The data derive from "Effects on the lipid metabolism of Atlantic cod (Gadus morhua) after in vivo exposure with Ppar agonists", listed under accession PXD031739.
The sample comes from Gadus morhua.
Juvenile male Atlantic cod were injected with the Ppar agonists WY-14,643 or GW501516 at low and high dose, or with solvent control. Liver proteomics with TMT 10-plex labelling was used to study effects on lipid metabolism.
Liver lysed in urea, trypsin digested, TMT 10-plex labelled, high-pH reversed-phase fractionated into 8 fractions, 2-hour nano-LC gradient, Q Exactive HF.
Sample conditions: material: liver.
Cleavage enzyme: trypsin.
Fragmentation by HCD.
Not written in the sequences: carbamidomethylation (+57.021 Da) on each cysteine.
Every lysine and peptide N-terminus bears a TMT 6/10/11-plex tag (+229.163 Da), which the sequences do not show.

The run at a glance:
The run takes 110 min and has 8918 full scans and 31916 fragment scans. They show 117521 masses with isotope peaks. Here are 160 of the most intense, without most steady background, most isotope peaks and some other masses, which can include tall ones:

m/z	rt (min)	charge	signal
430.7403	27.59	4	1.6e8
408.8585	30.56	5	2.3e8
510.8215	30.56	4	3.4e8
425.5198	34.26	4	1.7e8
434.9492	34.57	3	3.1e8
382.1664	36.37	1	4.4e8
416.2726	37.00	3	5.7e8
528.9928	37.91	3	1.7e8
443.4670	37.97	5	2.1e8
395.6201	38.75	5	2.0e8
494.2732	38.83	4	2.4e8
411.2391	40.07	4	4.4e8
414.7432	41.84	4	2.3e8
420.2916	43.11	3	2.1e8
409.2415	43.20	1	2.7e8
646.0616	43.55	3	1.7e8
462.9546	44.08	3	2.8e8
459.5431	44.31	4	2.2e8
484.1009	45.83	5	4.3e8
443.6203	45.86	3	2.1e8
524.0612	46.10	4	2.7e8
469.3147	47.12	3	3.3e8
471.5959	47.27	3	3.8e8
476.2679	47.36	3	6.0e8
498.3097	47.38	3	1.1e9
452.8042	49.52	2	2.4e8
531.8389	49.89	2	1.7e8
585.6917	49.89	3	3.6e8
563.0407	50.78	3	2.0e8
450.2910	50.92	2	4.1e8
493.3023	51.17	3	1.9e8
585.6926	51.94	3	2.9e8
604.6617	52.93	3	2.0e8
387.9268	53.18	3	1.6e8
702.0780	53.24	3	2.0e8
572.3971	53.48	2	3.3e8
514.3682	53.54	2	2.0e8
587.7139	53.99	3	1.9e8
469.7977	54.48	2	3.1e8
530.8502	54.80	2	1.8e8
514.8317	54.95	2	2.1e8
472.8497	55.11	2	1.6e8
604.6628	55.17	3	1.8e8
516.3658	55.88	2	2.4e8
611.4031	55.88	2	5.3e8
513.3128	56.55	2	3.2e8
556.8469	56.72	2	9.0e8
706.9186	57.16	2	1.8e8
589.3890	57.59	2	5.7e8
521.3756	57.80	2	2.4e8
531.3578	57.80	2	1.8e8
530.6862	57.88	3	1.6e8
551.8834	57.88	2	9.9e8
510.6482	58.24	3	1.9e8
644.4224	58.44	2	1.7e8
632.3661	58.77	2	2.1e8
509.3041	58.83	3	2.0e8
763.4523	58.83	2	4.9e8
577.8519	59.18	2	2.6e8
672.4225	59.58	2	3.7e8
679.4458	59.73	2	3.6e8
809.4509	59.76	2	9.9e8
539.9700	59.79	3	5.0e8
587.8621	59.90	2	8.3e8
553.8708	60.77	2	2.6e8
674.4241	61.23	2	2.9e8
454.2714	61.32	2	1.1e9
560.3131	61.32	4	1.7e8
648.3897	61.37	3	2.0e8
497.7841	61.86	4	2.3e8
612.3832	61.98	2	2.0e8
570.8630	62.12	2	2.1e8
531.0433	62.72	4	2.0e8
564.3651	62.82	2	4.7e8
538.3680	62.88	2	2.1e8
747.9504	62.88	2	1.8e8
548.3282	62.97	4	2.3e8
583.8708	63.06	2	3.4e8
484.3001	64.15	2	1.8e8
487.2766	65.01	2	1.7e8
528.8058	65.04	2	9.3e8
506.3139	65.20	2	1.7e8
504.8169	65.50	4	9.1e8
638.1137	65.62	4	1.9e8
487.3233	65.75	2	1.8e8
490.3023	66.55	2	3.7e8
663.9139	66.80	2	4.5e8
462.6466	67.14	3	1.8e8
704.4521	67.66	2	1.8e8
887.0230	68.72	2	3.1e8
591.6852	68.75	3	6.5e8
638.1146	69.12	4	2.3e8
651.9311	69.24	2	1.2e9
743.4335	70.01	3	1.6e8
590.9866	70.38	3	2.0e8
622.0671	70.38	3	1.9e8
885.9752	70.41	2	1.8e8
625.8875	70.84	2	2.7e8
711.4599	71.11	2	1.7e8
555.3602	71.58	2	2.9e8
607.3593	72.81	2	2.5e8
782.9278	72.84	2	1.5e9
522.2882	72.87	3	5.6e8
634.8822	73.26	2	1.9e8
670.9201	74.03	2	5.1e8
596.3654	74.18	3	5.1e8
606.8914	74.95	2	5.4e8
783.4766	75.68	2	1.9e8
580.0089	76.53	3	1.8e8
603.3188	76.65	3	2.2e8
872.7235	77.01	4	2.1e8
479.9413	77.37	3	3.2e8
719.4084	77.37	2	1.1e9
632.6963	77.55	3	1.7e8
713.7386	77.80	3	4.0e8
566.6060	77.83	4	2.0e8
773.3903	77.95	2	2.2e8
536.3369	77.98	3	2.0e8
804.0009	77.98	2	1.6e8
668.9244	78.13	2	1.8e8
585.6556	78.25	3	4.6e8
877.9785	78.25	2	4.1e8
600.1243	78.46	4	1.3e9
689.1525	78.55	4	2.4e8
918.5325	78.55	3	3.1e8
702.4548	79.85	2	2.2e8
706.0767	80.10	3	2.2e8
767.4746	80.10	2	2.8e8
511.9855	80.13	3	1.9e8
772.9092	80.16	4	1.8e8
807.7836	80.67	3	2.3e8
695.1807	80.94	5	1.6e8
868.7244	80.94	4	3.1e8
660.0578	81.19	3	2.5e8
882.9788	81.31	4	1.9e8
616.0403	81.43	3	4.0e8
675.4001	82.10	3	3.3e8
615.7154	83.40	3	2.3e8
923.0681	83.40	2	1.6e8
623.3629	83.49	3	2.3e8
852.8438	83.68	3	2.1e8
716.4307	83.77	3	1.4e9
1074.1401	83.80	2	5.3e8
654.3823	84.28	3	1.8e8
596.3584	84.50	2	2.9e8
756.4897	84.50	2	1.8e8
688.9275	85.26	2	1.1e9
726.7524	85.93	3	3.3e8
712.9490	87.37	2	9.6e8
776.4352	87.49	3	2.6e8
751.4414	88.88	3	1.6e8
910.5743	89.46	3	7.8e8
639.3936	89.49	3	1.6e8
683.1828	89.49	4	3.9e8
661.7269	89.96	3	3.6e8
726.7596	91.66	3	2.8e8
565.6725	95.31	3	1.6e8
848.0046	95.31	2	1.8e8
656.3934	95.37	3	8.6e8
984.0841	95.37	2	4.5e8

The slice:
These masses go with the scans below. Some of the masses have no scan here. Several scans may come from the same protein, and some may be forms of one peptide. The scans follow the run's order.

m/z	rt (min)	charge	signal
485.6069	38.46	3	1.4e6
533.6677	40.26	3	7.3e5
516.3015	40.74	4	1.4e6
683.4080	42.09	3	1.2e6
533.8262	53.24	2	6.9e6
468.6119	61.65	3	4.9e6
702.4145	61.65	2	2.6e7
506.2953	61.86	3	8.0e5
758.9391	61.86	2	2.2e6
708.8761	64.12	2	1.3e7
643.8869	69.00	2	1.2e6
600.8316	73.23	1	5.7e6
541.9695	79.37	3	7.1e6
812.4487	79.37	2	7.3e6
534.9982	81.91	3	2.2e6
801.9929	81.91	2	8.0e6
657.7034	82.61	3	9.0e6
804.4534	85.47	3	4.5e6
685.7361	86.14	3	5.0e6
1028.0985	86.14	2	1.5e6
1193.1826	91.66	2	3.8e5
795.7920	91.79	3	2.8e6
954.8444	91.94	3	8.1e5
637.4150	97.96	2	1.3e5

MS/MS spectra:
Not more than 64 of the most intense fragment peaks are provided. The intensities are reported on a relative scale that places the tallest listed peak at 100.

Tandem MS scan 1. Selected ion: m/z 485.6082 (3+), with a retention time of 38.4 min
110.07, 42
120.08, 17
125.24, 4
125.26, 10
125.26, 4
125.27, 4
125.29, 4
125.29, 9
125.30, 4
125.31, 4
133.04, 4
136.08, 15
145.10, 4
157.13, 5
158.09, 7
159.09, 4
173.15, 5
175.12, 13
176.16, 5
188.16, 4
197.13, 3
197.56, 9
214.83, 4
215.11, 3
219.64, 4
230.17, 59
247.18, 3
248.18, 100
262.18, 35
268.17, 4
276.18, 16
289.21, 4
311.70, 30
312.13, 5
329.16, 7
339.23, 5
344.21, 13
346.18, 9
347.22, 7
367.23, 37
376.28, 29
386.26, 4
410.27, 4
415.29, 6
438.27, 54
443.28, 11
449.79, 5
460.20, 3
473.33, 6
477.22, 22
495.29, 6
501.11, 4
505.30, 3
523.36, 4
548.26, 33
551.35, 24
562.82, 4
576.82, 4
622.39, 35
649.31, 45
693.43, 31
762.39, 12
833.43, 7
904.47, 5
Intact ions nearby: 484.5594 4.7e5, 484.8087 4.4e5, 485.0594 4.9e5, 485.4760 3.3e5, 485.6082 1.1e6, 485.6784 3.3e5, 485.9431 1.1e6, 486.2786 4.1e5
Peak annotations: 110.07: imm. H; 158.09: y1-NH3; 175.12: y1; 215.11: y2-NH3; 219.64: b2++; 230.17: intact tag; 276.18: b3++; 311.70: b4++; 329.16: y3-NH3; 339.23: a1; 346.18: y3; 347.22: b5++; 367.23: b1; 410.27: a2; 438.27: b2; 460.20: y4-NH3; 477.22: y4; 523.36: a3; 548.26: y5; 551.35: b3; 622.39: b4; 649.31: y6; 693.43: b5; 762.39: y7; 833.43: y8; 904.47: y9
Proposed peptides: {"HAIAALTAMNGR": "99%"}

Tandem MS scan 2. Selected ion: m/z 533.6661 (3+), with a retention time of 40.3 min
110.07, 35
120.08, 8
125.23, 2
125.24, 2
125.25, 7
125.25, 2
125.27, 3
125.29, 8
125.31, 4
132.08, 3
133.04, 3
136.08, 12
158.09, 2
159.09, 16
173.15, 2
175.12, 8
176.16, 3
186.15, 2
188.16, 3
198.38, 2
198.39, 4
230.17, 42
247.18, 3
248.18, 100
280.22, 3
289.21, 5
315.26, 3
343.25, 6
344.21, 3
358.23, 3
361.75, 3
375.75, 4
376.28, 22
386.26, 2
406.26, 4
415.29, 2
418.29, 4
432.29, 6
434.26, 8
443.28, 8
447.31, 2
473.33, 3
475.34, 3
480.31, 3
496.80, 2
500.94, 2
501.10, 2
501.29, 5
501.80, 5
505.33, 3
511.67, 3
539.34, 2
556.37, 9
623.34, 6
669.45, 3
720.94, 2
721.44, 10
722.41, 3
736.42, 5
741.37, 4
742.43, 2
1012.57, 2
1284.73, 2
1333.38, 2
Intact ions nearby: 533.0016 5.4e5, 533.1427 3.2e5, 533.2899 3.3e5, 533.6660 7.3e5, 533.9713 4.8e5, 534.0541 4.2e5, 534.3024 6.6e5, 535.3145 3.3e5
Peak annotations: 133.04: imm. C(cam); 136.08: imm. Y; 230.17: intact tag; 375.75: b2++; 376.28: y1; 432.29: b3++; 623.34: y3; 736.42: y4; 1012.57: y6
Proposed peptides: {"KYIISCK": "90%"}

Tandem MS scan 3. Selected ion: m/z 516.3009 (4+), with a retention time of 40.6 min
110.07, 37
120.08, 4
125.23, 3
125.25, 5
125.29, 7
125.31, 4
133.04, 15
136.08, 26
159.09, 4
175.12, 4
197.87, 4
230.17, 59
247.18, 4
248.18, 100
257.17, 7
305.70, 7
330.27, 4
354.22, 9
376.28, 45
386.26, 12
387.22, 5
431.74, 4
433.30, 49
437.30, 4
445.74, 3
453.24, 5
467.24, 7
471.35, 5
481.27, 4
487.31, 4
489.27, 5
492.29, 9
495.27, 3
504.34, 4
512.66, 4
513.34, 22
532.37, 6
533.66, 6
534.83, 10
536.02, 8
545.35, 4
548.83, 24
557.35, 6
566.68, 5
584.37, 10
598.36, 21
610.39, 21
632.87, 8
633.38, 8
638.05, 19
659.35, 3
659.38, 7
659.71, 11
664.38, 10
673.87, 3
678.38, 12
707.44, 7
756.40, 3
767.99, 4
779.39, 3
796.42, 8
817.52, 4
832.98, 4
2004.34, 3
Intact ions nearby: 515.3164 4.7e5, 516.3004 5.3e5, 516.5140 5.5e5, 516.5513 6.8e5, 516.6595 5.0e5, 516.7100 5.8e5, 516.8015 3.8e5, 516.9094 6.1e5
Peak annotations: 110.07: imm. H; 133.04: imm. C(cam); 230.17: intact tag; 257.17: y2++; 305.70: y3++; 354.22: y4++; 376.28: y1; 387.22: b5++; 489.27: b3; 492.29: b7++; 513.34: y2; 548.83: b8++; 598.36: b9++; 610.39: y3; 678.38: b10++; 707.44: y4; 756.40: b5-NH3
Proposed peptides: {"AGMQRPLLVCPPHK": "99%"}

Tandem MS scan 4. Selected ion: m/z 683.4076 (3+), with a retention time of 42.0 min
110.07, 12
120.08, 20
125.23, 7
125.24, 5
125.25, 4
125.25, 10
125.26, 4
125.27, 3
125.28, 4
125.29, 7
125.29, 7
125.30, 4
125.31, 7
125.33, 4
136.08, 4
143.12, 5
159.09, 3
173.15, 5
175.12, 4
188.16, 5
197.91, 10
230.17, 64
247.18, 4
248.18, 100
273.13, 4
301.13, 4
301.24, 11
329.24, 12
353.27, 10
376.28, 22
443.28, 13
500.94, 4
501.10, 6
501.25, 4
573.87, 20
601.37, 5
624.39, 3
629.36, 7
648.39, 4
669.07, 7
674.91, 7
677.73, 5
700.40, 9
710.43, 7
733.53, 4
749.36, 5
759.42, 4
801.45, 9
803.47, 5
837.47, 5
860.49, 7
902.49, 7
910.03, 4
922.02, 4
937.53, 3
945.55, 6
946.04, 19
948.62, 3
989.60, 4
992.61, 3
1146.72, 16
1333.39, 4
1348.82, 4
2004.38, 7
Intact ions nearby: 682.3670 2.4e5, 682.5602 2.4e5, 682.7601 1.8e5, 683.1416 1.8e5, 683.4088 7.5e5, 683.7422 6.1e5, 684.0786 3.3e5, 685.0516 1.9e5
Peak annotations: 159.09: imm. W; 230.17: intact tag; 301.24: a1; 329.24: b1; 376.28: y1; 443.28: b2; 573.87: y6++; 601.37: a3; 624.39: y7++; 629.36: b3; 674.91: y8++; 677.73: prec-NH3+++; 700.40: b4; 710.43: y9++; 733.53: y2; 801.45: b5; 803.47: y10++; 860.49: y11++; 902.49: b6; 948.62: y4; 1146.72: y6; 1348.82: y8
Proposed peptides: {"VNWATTPTSQKK": "95%"}

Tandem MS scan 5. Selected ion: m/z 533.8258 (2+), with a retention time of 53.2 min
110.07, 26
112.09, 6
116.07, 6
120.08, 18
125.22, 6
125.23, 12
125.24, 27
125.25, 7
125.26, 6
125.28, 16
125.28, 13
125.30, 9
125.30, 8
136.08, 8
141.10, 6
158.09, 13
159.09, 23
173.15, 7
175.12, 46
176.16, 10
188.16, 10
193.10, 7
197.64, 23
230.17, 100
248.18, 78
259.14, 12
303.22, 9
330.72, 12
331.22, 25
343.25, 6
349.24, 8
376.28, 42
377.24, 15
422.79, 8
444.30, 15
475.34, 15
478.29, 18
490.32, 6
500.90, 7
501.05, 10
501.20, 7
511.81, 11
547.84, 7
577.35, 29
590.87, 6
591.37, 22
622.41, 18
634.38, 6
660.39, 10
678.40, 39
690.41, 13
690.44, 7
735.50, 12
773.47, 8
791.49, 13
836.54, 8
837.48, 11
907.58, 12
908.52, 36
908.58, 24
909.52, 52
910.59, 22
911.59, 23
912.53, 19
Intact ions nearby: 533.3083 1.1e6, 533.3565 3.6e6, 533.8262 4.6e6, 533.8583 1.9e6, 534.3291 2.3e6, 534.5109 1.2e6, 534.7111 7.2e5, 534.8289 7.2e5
Peak annotations: 112.09: imm. R-NH3; 120.08: imm. F; 158.09: y1-NH3; 175.12: y1; 230.17: intact tag; 259.14: y2-NH3; 349.24: a1; 377.24: b1; 478.29: b2; 577.35: b3; 660.39: b4-H2O; 678.40: b4; 690.41: y6; 773.47: b5-H2O; 791.49: b5
Proposed peptides: {"FTVTLTR": "85%"}

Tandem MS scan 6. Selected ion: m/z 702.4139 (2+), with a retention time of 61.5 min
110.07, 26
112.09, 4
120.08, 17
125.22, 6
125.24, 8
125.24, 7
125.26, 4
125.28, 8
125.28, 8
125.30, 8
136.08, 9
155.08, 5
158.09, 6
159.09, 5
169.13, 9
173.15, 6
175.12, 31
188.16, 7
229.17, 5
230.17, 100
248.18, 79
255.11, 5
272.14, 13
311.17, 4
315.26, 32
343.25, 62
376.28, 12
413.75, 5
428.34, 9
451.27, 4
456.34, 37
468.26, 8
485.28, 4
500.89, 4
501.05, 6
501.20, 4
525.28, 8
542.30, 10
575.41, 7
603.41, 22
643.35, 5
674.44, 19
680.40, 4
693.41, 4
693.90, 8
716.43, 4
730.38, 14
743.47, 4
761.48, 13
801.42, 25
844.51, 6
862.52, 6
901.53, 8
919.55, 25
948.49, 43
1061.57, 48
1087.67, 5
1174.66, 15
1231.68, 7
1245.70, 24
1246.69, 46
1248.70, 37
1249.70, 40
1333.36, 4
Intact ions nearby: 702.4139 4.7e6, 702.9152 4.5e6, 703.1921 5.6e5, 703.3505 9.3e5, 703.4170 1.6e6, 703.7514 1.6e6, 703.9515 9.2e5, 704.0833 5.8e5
Peak annotations: 112.09: imm. R-NH3; 120.08: imm. F; 155.08: int(GP); 158.09: y1-NH3; 175.12: y1; 230.17: intact tag; 272.14: y2-NH3; 311.17: int(PVN); 315.26: a1; 343.25: b1; 428.34: a2; 456.34: b2; 468.26: y4-NH3; 485.28: y4; 525.28: y5-NH3; 542.30: y5; 575.41: a3; 603.41: b3; 643.35: y6; 674.44: b4; 693.41: prec-H2O++; 693.90: prec-NH3++; 730.38: y7; 743.47: b5-H2O; 761.48: b5; 801.42: y8; 844.51: b6-H2O; 862.52: b6; 901.53: b7-H2O; 919.55: b7; 948.49: y9; 1061.57: y10
Proposed peptides: {"LLFASTGPVNR": "99%"}

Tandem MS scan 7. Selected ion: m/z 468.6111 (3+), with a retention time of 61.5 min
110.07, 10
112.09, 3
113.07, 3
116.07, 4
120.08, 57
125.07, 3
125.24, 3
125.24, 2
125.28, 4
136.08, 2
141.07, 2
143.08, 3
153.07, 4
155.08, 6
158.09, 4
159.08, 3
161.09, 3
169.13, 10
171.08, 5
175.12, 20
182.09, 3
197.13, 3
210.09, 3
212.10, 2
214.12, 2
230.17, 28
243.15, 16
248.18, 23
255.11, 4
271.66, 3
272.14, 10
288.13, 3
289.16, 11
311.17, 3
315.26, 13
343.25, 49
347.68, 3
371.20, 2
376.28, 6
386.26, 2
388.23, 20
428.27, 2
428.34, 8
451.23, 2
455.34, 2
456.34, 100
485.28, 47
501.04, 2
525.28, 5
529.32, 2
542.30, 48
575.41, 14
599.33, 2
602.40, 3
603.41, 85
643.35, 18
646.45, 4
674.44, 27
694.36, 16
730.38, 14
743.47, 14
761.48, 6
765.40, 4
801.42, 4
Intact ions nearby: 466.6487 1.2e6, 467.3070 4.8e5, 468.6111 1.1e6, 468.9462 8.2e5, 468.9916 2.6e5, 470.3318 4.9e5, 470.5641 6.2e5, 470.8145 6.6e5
The same neutral mass as scan 6, in a different charge state and at about the same time. The peaks in common include that scan's b4, b5, y1, y4, y5, y6, y7 and y8.
Peak annotations: 112.09: imm. R-NH3; 120.08: imm. F; 141.07: int(AS-H2O); 155.08: int(GP); 158.09: y1-NH3; 159.08: int(AS); 169.13: int(PV-CO); 175.12: y1; 197.13: int(PV); 214.12: int(VN); 230.17: intact tag; 243.15: y4++; 271.66: y5++; 272.14: y2-NH3; 289.16: y2; 311.17: int(PVN); 315.26: a1; 343.25: b1; 371.20: y3-NH3; 388.23: y3; 428.34: a2; 456.34: b2; 485.28: y4; 525.28: y5-NH3; 542.30: y5; 575.41: a3; 603.41: b3; 643.35: y6; 646.45: a4; 674.44: b4; 730.38: y7; 743.47: b5-H2O; 761.48: b5; 801.42: y8
Proposed peptides: {"LLFASTGPVNR": "99%"}

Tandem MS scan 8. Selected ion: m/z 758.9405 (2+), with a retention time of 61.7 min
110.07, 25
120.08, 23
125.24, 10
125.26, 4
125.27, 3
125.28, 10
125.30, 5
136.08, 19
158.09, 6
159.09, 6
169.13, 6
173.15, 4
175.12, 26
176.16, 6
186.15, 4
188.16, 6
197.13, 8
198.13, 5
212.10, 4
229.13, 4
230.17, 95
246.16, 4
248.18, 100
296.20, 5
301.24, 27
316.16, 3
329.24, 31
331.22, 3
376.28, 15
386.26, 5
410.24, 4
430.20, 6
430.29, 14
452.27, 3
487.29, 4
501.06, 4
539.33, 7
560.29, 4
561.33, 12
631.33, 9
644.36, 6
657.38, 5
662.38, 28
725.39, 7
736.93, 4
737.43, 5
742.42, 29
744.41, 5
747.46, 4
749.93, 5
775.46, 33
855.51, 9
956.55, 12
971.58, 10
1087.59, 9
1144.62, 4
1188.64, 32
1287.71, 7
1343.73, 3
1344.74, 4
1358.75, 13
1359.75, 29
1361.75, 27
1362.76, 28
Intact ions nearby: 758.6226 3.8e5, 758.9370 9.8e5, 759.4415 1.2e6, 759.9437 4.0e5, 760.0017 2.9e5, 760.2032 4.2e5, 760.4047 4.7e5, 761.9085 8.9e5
Peak annotations: 158.09: y1-NH3; 175.12: y1; 229.13: y2-NH3; 230.17: intact tag; 246.16: y2; 296.20: int(PVV); 301.24: a1; 316.16: y3-NH3; 329.24: b1; 410.24: int(PVVN); 430.20: y4-NH3; 430.29: b2; 561.33: b3; 644.36: b4-H2O; 662.38: b4; 725.39: y7-NH3; 742.42: y7; 747.46: a5; 749.93: prec-H2O++; 775.46: b5; 855.51: y8; 956.55: y9; 971.58: b7; 1087.59: y10; 1188.64: y11
Proposed peptides: {"VTMTLPVVNSAR": "99%"}

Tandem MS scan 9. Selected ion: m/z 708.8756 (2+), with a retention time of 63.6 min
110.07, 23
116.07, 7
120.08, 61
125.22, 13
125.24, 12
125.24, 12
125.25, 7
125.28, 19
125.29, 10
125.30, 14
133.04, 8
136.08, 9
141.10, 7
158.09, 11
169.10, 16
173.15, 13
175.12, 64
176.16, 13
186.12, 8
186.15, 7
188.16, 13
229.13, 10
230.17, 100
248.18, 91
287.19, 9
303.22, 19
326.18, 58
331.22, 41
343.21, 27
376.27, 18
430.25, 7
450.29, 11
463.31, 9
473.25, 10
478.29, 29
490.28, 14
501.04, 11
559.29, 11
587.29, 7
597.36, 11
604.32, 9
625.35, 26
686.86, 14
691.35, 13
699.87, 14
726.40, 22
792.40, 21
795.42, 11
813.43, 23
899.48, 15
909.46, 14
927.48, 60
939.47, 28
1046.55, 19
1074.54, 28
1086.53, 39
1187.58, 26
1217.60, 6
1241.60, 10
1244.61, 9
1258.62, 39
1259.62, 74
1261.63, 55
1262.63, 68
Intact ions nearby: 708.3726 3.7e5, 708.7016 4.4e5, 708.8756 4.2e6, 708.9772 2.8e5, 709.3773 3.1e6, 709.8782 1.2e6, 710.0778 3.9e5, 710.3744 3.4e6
Peak annotations: 120.08: imm. F; 141.10: int(PA-CO); 158.09: y1-NH3; 169.10: int(PA); 175.12: y1; 229.13: y2-NH3; 230.17: intact tag; 303.22: a1; 326.18: y3-NH3; 331.22: b1; 343.21: y3; 450.29: a2; 473.25: y4-NH3; 478.29: b2; 490.28: y4; 587.29: y5-NH3; 597.36: a3; 604.32: y5; 625.35: b3; 691.35: y6; 699.87: prec-H2O++; 726.40: b4; 792.40: y7; 795.42: b5-H2O; 813.43: b5; 899.48: a6; 909.46: b6-H2O; 927.48: b6; 939.47: y8; 1046.55: a7; 1074.54: b7; 1086.53: y9
Proposed peptides: {"TFFTSNFPAR": "99%"}

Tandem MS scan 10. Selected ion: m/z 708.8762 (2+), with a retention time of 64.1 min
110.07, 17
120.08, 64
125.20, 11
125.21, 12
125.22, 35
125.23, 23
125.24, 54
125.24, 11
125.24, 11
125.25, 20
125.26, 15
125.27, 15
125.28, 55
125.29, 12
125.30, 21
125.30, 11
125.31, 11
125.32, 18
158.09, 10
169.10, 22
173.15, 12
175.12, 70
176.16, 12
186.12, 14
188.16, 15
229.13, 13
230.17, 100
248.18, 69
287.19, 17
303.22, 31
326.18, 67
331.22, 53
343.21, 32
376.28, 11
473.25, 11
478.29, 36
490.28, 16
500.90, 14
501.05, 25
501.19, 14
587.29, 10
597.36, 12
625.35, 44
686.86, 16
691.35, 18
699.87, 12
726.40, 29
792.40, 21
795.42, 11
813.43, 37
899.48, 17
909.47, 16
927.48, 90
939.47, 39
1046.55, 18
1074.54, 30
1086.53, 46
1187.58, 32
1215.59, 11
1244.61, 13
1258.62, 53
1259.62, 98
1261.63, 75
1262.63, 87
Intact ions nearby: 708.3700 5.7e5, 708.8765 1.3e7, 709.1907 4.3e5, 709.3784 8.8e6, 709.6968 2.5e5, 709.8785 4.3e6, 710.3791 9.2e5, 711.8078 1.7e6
The same precursor as scan 9. Shared peaks include scan 9's b7, y1, y3, y4, y6, y7, y8 and y9.
Peak annotations: 120.08: imm. F; 158.09: y1-NH3; 169.10: int(PA); 175.12: y1; 229.13: y2-NH3; 230.17: intact tag; 303.22: a1; 326.18: y3-NH3; 331.22: b1; 343.21: y3; 473.25: y4-NH3; 478.29: b2; 490.28: y4; 587.29: y5-NH3; 597.36: a3; 625.35: b3; 691.35: y6; 699.87: prec-H2O++; 726.40: b4; 792.40: y7; 795.42: b5-H2O; 813.43: b5; 899.48: a6; 909.47: b6-H2O; 927.48: b6; 939.47: y8; 1046.55: a7; 1074.54: b7; 1086.53: y9
Proposed peptides: {"TFFTSNFPAR": "99%"}

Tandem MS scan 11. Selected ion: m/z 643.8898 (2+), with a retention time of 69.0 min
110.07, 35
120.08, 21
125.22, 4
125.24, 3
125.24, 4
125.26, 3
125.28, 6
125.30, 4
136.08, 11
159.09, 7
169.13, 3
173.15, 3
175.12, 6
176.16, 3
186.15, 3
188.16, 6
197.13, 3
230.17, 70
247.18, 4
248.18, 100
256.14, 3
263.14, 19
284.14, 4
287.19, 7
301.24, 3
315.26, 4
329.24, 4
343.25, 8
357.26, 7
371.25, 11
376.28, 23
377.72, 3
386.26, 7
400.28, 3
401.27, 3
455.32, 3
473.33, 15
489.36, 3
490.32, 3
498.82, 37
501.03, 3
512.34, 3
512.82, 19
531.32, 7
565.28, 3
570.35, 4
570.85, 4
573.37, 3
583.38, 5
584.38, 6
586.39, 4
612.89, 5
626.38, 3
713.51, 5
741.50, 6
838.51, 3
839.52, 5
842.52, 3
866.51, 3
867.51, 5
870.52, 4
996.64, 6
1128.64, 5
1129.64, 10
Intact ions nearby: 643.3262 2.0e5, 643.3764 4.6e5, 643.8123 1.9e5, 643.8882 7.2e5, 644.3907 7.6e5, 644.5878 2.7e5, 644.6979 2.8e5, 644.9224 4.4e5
Peak annotations: no assignments
Proposed peptides: no reliable match

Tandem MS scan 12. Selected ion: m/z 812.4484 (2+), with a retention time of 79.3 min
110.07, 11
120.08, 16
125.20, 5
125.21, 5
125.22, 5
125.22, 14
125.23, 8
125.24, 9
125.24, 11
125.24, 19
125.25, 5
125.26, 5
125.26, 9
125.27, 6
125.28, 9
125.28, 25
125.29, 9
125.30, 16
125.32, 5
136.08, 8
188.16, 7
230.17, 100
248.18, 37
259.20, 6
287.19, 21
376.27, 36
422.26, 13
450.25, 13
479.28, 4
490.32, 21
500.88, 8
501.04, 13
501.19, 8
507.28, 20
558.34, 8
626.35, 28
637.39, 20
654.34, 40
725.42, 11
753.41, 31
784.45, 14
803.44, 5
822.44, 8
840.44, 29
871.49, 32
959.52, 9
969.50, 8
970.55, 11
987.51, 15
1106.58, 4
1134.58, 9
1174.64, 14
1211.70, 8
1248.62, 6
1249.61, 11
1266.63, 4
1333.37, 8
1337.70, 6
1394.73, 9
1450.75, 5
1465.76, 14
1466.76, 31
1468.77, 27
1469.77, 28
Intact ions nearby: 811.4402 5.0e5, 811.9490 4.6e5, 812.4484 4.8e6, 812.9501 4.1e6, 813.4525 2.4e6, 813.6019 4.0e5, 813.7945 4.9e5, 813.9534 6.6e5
Peak annotations: 120.08: imm. F; 136.08: imm. Y; 230.17: intact tag; 259.20: a1; 287.19: b1; 376.27: y1; 422.26: a2; 450.25: b2; 479.28: a3; 490.32: y2; 507.28: b3; 626.35: a4; 637.39: y3; 654.34: b4; 725.42: a5; 753.41: b5; 784.45: y4; 803.44: prec-H2O++; 822.44: b6-H2O; 840.44: b6; 871.49: y5; 959.52: a7; 969.50: b7-H2O; 970.55: y6; 987.51: b7; 1106.58: a8; 1134.58: b8; 1174.64: y8; 1248.62: b9; 1337.70: y9
Proposed peptides: {"GYGFVSFFNK": "99%"}

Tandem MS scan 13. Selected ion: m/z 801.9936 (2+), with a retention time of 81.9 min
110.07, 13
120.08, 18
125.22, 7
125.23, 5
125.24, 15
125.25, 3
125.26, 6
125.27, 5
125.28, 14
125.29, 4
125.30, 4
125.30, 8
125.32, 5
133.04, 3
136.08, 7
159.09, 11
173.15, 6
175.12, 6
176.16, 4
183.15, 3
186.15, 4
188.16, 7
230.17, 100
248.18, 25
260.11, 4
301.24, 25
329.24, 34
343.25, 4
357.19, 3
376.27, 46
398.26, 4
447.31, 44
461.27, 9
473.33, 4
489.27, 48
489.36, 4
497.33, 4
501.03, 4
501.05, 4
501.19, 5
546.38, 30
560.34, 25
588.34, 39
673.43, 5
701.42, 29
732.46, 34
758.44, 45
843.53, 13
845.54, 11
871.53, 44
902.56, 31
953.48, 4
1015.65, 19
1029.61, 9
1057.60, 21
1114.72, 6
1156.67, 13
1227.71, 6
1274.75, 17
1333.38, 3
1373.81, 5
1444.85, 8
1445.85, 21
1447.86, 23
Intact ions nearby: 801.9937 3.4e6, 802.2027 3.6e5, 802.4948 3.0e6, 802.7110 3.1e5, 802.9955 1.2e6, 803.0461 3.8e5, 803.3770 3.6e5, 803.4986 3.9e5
Peak annotations: 133.04: imm. C(cam); 159.09: imm. W; 230.17: intact tag; 260.11: int(CV); 301.24: a1; 329.24: b1; 357.19: int(GLW); 376.27: y1; 447.31: y2; 461.27: a2; 489.27: b2; 546.38: y3; 560.34: a3; 588.34: b3; 673.43: a4; 701.42: b4; 732.46: y4; 758.44: b5; 843.53: a6; 845.54: y5; 871.53: b6; 902.56: y6; 1015.65: y7; 1029.61: a7; 1057.60: b7; 1114.72: y8; 1156.67: b8; 1227.71: b9; 1274.75: y9
Proposed peptides: {"VCVLGLWVAK": "99%"}

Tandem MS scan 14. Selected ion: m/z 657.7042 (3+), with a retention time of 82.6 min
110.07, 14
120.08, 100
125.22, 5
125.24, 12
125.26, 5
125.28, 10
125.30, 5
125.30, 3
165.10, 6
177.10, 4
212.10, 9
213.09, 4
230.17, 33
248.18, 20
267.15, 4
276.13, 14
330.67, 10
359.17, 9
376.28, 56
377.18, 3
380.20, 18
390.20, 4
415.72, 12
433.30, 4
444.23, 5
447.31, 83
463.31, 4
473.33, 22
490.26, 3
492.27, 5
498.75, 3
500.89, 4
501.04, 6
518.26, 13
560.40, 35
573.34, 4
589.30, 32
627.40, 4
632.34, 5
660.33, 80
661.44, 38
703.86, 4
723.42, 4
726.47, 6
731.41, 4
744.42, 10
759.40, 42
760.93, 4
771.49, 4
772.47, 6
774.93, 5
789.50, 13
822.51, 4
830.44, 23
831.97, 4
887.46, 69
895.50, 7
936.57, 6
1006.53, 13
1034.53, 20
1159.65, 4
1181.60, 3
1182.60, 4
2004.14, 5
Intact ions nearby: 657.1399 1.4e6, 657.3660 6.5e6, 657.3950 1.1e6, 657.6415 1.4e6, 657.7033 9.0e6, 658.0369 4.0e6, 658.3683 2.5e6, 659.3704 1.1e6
Peak annotations: 120.08: imm. F; 230.17: intact tag; 276.13: int(FQ); 359.17: int(FQT-H2O); 376.28: y1; 377.18: int(FQT); 390.20: b1; 447.31: y2; 490.26: a3; 518.26: b3; 560.40: y3; 589.30: b4; 632.34: a5; 660.33: b5; 661.44: y4; 731.41: a6; 759.40: b6; 771.49: y5-H2O; 772.47: y5-NH3; 789.50: y5; 830.44: b7; 887.46: b8; 936.57: y6; 1006.53: a9; 1034.53: b9; 1181.60: b10; 1182.60: b10 iso1
Proposed peptides: {"CGAAAVAGFFQTLAK picked at isotope +1": "99%"}

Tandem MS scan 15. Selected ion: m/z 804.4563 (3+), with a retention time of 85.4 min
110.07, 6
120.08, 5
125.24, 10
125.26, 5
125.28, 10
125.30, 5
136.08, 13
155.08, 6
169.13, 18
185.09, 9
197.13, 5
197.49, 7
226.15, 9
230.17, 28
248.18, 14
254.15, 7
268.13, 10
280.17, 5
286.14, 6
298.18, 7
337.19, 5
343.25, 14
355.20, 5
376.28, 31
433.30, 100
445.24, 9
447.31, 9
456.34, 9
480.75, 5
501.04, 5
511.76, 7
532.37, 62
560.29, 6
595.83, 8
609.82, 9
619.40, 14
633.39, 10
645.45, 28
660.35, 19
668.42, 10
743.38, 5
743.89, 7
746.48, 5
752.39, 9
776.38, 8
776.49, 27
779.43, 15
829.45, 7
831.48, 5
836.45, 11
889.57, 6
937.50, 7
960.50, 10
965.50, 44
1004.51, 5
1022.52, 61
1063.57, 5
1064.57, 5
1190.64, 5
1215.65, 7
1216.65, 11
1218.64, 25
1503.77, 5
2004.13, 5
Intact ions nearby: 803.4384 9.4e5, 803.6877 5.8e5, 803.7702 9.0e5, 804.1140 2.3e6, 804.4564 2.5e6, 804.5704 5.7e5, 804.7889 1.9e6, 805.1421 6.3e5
Peak annotations: 136.08: imm. Y; 155.08: int(GP); 169.13: int(PV-CO); 197.13: int(PV); 230.17: intact tag; 254.15: int(GPV); 280.17: int(PVT-H2O); 298.18: int(PVT); 343.25: b1; 355.20: int(GPVT); 376.28: y1; 433.30: y2; 456.34: b2; 532.37: y3; 619.40: b3; 645.45: y4; 776.49: y5; 779.43: b4; 836.45: b5; 889.57: y6; 937.50: a6; 965.50: b6; 1004.51: b7-H2O; 1022.52: b7; 1190.64: a9; 1218.64: b9; 1503.77: b12-H2O
Proposed peptides: {"LLYCGEGPVTTTLMLVGK picked at isotope +1": "99%"}

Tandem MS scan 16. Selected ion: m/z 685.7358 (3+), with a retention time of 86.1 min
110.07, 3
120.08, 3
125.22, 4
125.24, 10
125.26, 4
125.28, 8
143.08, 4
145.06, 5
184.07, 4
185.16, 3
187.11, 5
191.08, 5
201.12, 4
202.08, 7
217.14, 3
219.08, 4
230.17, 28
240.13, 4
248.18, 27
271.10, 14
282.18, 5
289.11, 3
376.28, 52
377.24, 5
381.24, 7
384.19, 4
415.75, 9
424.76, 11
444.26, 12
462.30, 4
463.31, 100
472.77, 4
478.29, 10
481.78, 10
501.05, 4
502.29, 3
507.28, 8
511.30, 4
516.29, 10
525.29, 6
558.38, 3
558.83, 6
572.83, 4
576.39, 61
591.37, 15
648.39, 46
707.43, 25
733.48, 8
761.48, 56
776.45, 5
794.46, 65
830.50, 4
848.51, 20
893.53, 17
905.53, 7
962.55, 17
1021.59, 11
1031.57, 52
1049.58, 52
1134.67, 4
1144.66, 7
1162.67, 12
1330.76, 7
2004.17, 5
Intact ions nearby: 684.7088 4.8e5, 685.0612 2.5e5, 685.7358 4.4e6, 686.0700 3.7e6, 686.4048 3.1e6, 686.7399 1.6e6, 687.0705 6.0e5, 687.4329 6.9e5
Peak annotations: 120.08: imm. F; 145.06: int(SG); 184.07: int(SGG-H2O); 187.11: int(VS); 191.08: int(SM-CO); 201.12: int(LS); 202.08: int(SGG); 219.08: int(SM); 230.17: intact tag; 289.11: int(SGGS); 376.28: y1; 377.24: b1; 463.31: y2; 478.29: b2; 558.38: y3-H2O; 576.39: y3; 591.37: b3; 648.39: b4; 707.43: y4; 733.48: a5; 761.48: b5; 776.45: y5-H2O; 794.46: y5; 830.50: b6-H2O; 848.51: b6; 893.53: y6; 905.53: b7; 962.55: b8; 1021.59: a9; 1031.57: b9-H2O; 1049.58: b9; 1134.67: a10; 1144.66: b10-H2O; 1162.67: b10; 1330.76: b12-H2O
Proposed peptides: {"FTLGLSGGSLVSMLSK": "99%"}

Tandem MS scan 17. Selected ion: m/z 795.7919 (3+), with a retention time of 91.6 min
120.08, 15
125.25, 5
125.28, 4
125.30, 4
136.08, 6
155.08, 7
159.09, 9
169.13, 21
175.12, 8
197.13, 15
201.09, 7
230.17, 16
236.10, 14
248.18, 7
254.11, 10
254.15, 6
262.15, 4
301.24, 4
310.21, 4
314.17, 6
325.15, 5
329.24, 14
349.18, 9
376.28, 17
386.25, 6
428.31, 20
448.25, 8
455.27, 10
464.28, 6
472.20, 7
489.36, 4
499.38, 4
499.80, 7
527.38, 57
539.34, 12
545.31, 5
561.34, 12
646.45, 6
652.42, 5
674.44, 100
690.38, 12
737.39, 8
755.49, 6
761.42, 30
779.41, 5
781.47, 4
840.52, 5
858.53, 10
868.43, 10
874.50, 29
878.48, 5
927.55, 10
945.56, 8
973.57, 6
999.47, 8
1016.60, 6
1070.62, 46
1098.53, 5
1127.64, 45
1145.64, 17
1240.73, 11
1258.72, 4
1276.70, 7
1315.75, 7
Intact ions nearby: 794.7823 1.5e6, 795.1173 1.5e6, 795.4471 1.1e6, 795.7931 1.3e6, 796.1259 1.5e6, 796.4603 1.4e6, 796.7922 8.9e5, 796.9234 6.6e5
Peak annotations: 120.08: imm. F; 155.08: int(GP); 169.13: int(PV-CO); 175.12: y1; 197.13: int(PV); 201.09: int(AE); 230.17: intact tag; 254.15: int(GPV); 262.15: y2; 301.24: a1; 310.21: int(PVL); 314.17: int(AEL); 329.24: b1; 349.18: y3; 428.31: b2; 448.25: y4; 472.20: int(PSSAE); 499.38: a3; 527.38: b3; 561.34: y5; 646.45: a4; 674.44: b4; 690.38: y6; 761.42: y7; 840.52: b6-H2O; 858.53: b6; 874.50: y8; 927.55: b7-H2O; 945.56: b7; 973.57: y9; 1016.60: b8; 1070.62: y10; 1127.64: y11; 1145.64: b9; 1240.73: y12; 1258.72: b10; 1315.75: b11
Proposed peptides: {"VVVFPSSAELGPVLAELVSSR": "99%"}

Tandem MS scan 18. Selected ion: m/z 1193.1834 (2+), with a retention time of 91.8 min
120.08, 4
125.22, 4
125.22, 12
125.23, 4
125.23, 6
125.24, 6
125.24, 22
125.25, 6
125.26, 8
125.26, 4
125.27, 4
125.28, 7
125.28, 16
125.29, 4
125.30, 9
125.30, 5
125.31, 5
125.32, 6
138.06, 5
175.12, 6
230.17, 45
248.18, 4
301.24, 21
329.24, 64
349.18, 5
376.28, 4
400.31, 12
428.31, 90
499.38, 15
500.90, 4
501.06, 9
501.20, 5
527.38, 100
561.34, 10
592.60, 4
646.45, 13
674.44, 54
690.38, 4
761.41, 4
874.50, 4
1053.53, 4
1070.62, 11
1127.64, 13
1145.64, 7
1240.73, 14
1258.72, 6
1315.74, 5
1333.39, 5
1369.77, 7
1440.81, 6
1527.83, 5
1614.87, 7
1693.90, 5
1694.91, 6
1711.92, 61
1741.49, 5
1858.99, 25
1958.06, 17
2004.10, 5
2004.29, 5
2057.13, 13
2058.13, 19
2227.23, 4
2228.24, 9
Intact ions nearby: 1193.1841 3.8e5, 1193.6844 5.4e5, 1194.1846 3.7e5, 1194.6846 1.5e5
Same neutral mass as scan 17, in a different charge state and at about the same time. The peaks in common include that scan's y3, y5, y6, y7, y8, y10, y11 and y12.
Peak annotations: 120.08: imm. F; 175.12: y1; 230.17: intact tag; 301.24: a1; 329.24: b1; 349.18: y3; 400.31: a2; 428.31: b2; 499.38: a3; 527.38: b3; 561.34: y5; 646.45: a4; 674.44: b4; 690.38: y6; 761.41: y7; 874.50: y8; 1070.62: y10; 1127.64: y11; 1145.64: b9; 1240.73: y12; 1258.72: b10; 1315.74: b11; 1369.77: y13; 1440.81: y14; 1527.83: y15; 1614.87: y16; 1693.90: y17-H2O; 1694.91: y17-H2O iso1; 1711.92: y17; 1858.99: y18; 1958.06: y19; 2057.13: y20; 2058.13: y20 iso1
Proposed peptides: {"VVVFPSSAELGPVLAELVSSR": "99%"}

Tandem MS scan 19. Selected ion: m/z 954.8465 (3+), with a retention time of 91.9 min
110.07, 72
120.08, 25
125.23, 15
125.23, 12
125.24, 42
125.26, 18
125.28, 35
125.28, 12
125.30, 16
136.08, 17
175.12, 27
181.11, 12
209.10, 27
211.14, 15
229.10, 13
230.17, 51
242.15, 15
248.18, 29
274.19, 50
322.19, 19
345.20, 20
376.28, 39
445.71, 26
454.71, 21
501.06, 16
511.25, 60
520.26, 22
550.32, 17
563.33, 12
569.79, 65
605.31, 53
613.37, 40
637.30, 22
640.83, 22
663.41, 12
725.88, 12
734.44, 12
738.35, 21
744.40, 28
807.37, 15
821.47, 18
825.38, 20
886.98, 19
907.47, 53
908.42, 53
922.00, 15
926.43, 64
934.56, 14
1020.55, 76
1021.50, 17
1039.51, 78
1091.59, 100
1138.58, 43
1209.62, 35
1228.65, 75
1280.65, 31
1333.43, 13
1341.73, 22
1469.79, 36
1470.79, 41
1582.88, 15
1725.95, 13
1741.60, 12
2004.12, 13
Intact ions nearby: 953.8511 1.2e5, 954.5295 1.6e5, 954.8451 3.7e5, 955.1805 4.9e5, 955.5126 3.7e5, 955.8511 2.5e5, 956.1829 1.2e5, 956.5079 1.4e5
Peak annotations: 110.07: imm. H; 136.08: imm. Y; 175.12: y1; 181.11: int(HA-CO); 209.10: int(HA); 211.14: int(PI); 229.10: int(MP); 230.17: intact tag; 242.15: int(VAA); 274.19: y2; 322.19: int(ALH); 345.20: b1; 613.37: y5; 637.30: b3; 738.35: b4; 744.40: y6; 807.37: b5-H2O; 825.38: b5; 907.47: y7; 908.42: b6-H2O; 922.00: b16++; 926.43: b6; 1020.55: y8; 1021.50: b7-H2O; 1039.51: b7; 1091.59: y9; 1138.58: b8; 1209.62: b9; 1228.65: y10; 1280.65: b10; 1341.73: y11; 1469.79: y13; 1470.79: y13 iso1; 1582.88: y14
Proposed peptides: {"DYETSTLVAALGALHALYMPIEVR": "99%"}

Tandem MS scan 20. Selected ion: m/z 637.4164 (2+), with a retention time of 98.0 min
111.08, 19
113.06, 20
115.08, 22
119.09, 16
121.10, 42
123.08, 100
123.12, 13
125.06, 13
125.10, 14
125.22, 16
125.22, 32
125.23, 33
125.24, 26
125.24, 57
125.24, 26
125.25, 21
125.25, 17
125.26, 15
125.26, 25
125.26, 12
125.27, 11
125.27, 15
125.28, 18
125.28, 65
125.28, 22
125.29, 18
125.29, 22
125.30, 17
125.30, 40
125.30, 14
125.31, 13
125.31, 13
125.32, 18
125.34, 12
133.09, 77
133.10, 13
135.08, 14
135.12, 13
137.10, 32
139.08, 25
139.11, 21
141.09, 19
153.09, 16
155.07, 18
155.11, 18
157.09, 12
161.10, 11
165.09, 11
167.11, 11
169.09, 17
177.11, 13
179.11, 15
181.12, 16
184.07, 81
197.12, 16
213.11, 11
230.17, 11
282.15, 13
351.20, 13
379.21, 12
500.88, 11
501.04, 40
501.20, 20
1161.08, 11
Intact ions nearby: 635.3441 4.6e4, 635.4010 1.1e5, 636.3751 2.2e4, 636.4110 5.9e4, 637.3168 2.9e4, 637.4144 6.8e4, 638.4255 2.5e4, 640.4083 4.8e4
Peak annotations: no assignments
Proposed peptides: unassigned

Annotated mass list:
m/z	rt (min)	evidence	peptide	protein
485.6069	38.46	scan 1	HAIAALTAMNGR	a variant or close relative of Nucleolysin TIA-1-like (A0A8C5CWK7)
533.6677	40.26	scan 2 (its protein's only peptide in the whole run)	KYIISCK	HotDog ACOT-type domain-containing protein (A0A8C5AER8) (rests on one peptide)
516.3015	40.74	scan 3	AGMQRPLLVCPPHK	Zgc:152830 (A0A8C5CIM6)
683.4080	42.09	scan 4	VNWATTPTSQKK	Nucleolysin TIA-1-like (A0A8C5CWK7)
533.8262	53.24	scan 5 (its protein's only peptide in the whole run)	FTVTLTR	Galectin (A0A8C5ACJ8) (rests on one peptide)
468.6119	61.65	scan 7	LLFASTGPVNR	Zgc:152830 (A0A8C5CIM6)
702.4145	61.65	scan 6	LLFASTGPVNR	Zgc:152830 (A0A8C5CIM6)
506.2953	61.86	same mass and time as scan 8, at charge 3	VTMTLPVVNSAR	pgls
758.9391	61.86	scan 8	VTMTLPVVNSAR	pgls
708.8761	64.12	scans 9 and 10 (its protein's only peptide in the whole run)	TFFTSNFPAR	RIDA (rests on one peptide)
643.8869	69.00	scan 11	unassigned	-
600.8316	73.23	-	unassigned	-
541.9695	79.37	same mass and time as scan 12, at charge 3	GYGFVSFFNK	Nucleolysin TIA-1-like (A0A8C5CWK7)
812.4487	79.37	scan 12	GYGFVSFFNK	Nucleolysin TIA-1-like (A0A8C5CWK7)
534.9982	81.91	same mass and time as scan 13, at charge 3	VCVLGLWVAK	Zgc:152830 (A0A8C5CIM6)
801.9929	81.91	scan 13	VCVLGLWVAK	Zgc:152830 (A0A8C5CIM6)
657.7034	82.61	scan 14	CGAAAVAGFFQTLAK picked at isotope +1	Zgc:152830 (A0A8C5CIM6)
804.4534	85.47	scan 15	LLYCGEGPVTTTLMLVGK picked at isotope +1	Zgc:152830 (A0A8C5CIM6)
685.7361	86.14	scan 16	FTLGLSGGSLVSMLSK	pgls
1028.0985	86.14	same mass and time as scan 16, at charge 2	FTLGLSGGSLVSMLSK	pgls
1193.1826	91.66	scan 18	VVVFPSSAELGPVLAELVSSR	pgls
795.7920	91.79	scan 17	VVVFPSSAELGPVLAELVSSR	pgls
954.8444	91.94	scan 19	DYETSTLVAALGALHALYMPIEVR	Zgc:152830 (A0A8C5CIM6)
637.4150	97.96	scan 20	unassigned	-

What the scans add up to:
- Scans 1, 4 and 12: 3 peptides of Nucleolysin TIA-1-like (LOC115554737, A0A8C5CWK7) or of its close relatives.
- Scans 3, 6, 7, 13, 14, 15 and 19: 6 peptides of Zgc:152830 (zgc:152830, A0A8C5CIM6). These scans cover residues 90-100, 122-159, 170-179, 267-284 and 309-323 of its 534 residues.
- Scans 8, 16, 17 and 18: 3 peptides of 6-phosphogluconolactonase (pgls, A0A8C5F6H3). These scans cover residues 6-26, 37-52 and 178-189 of its 253 residues.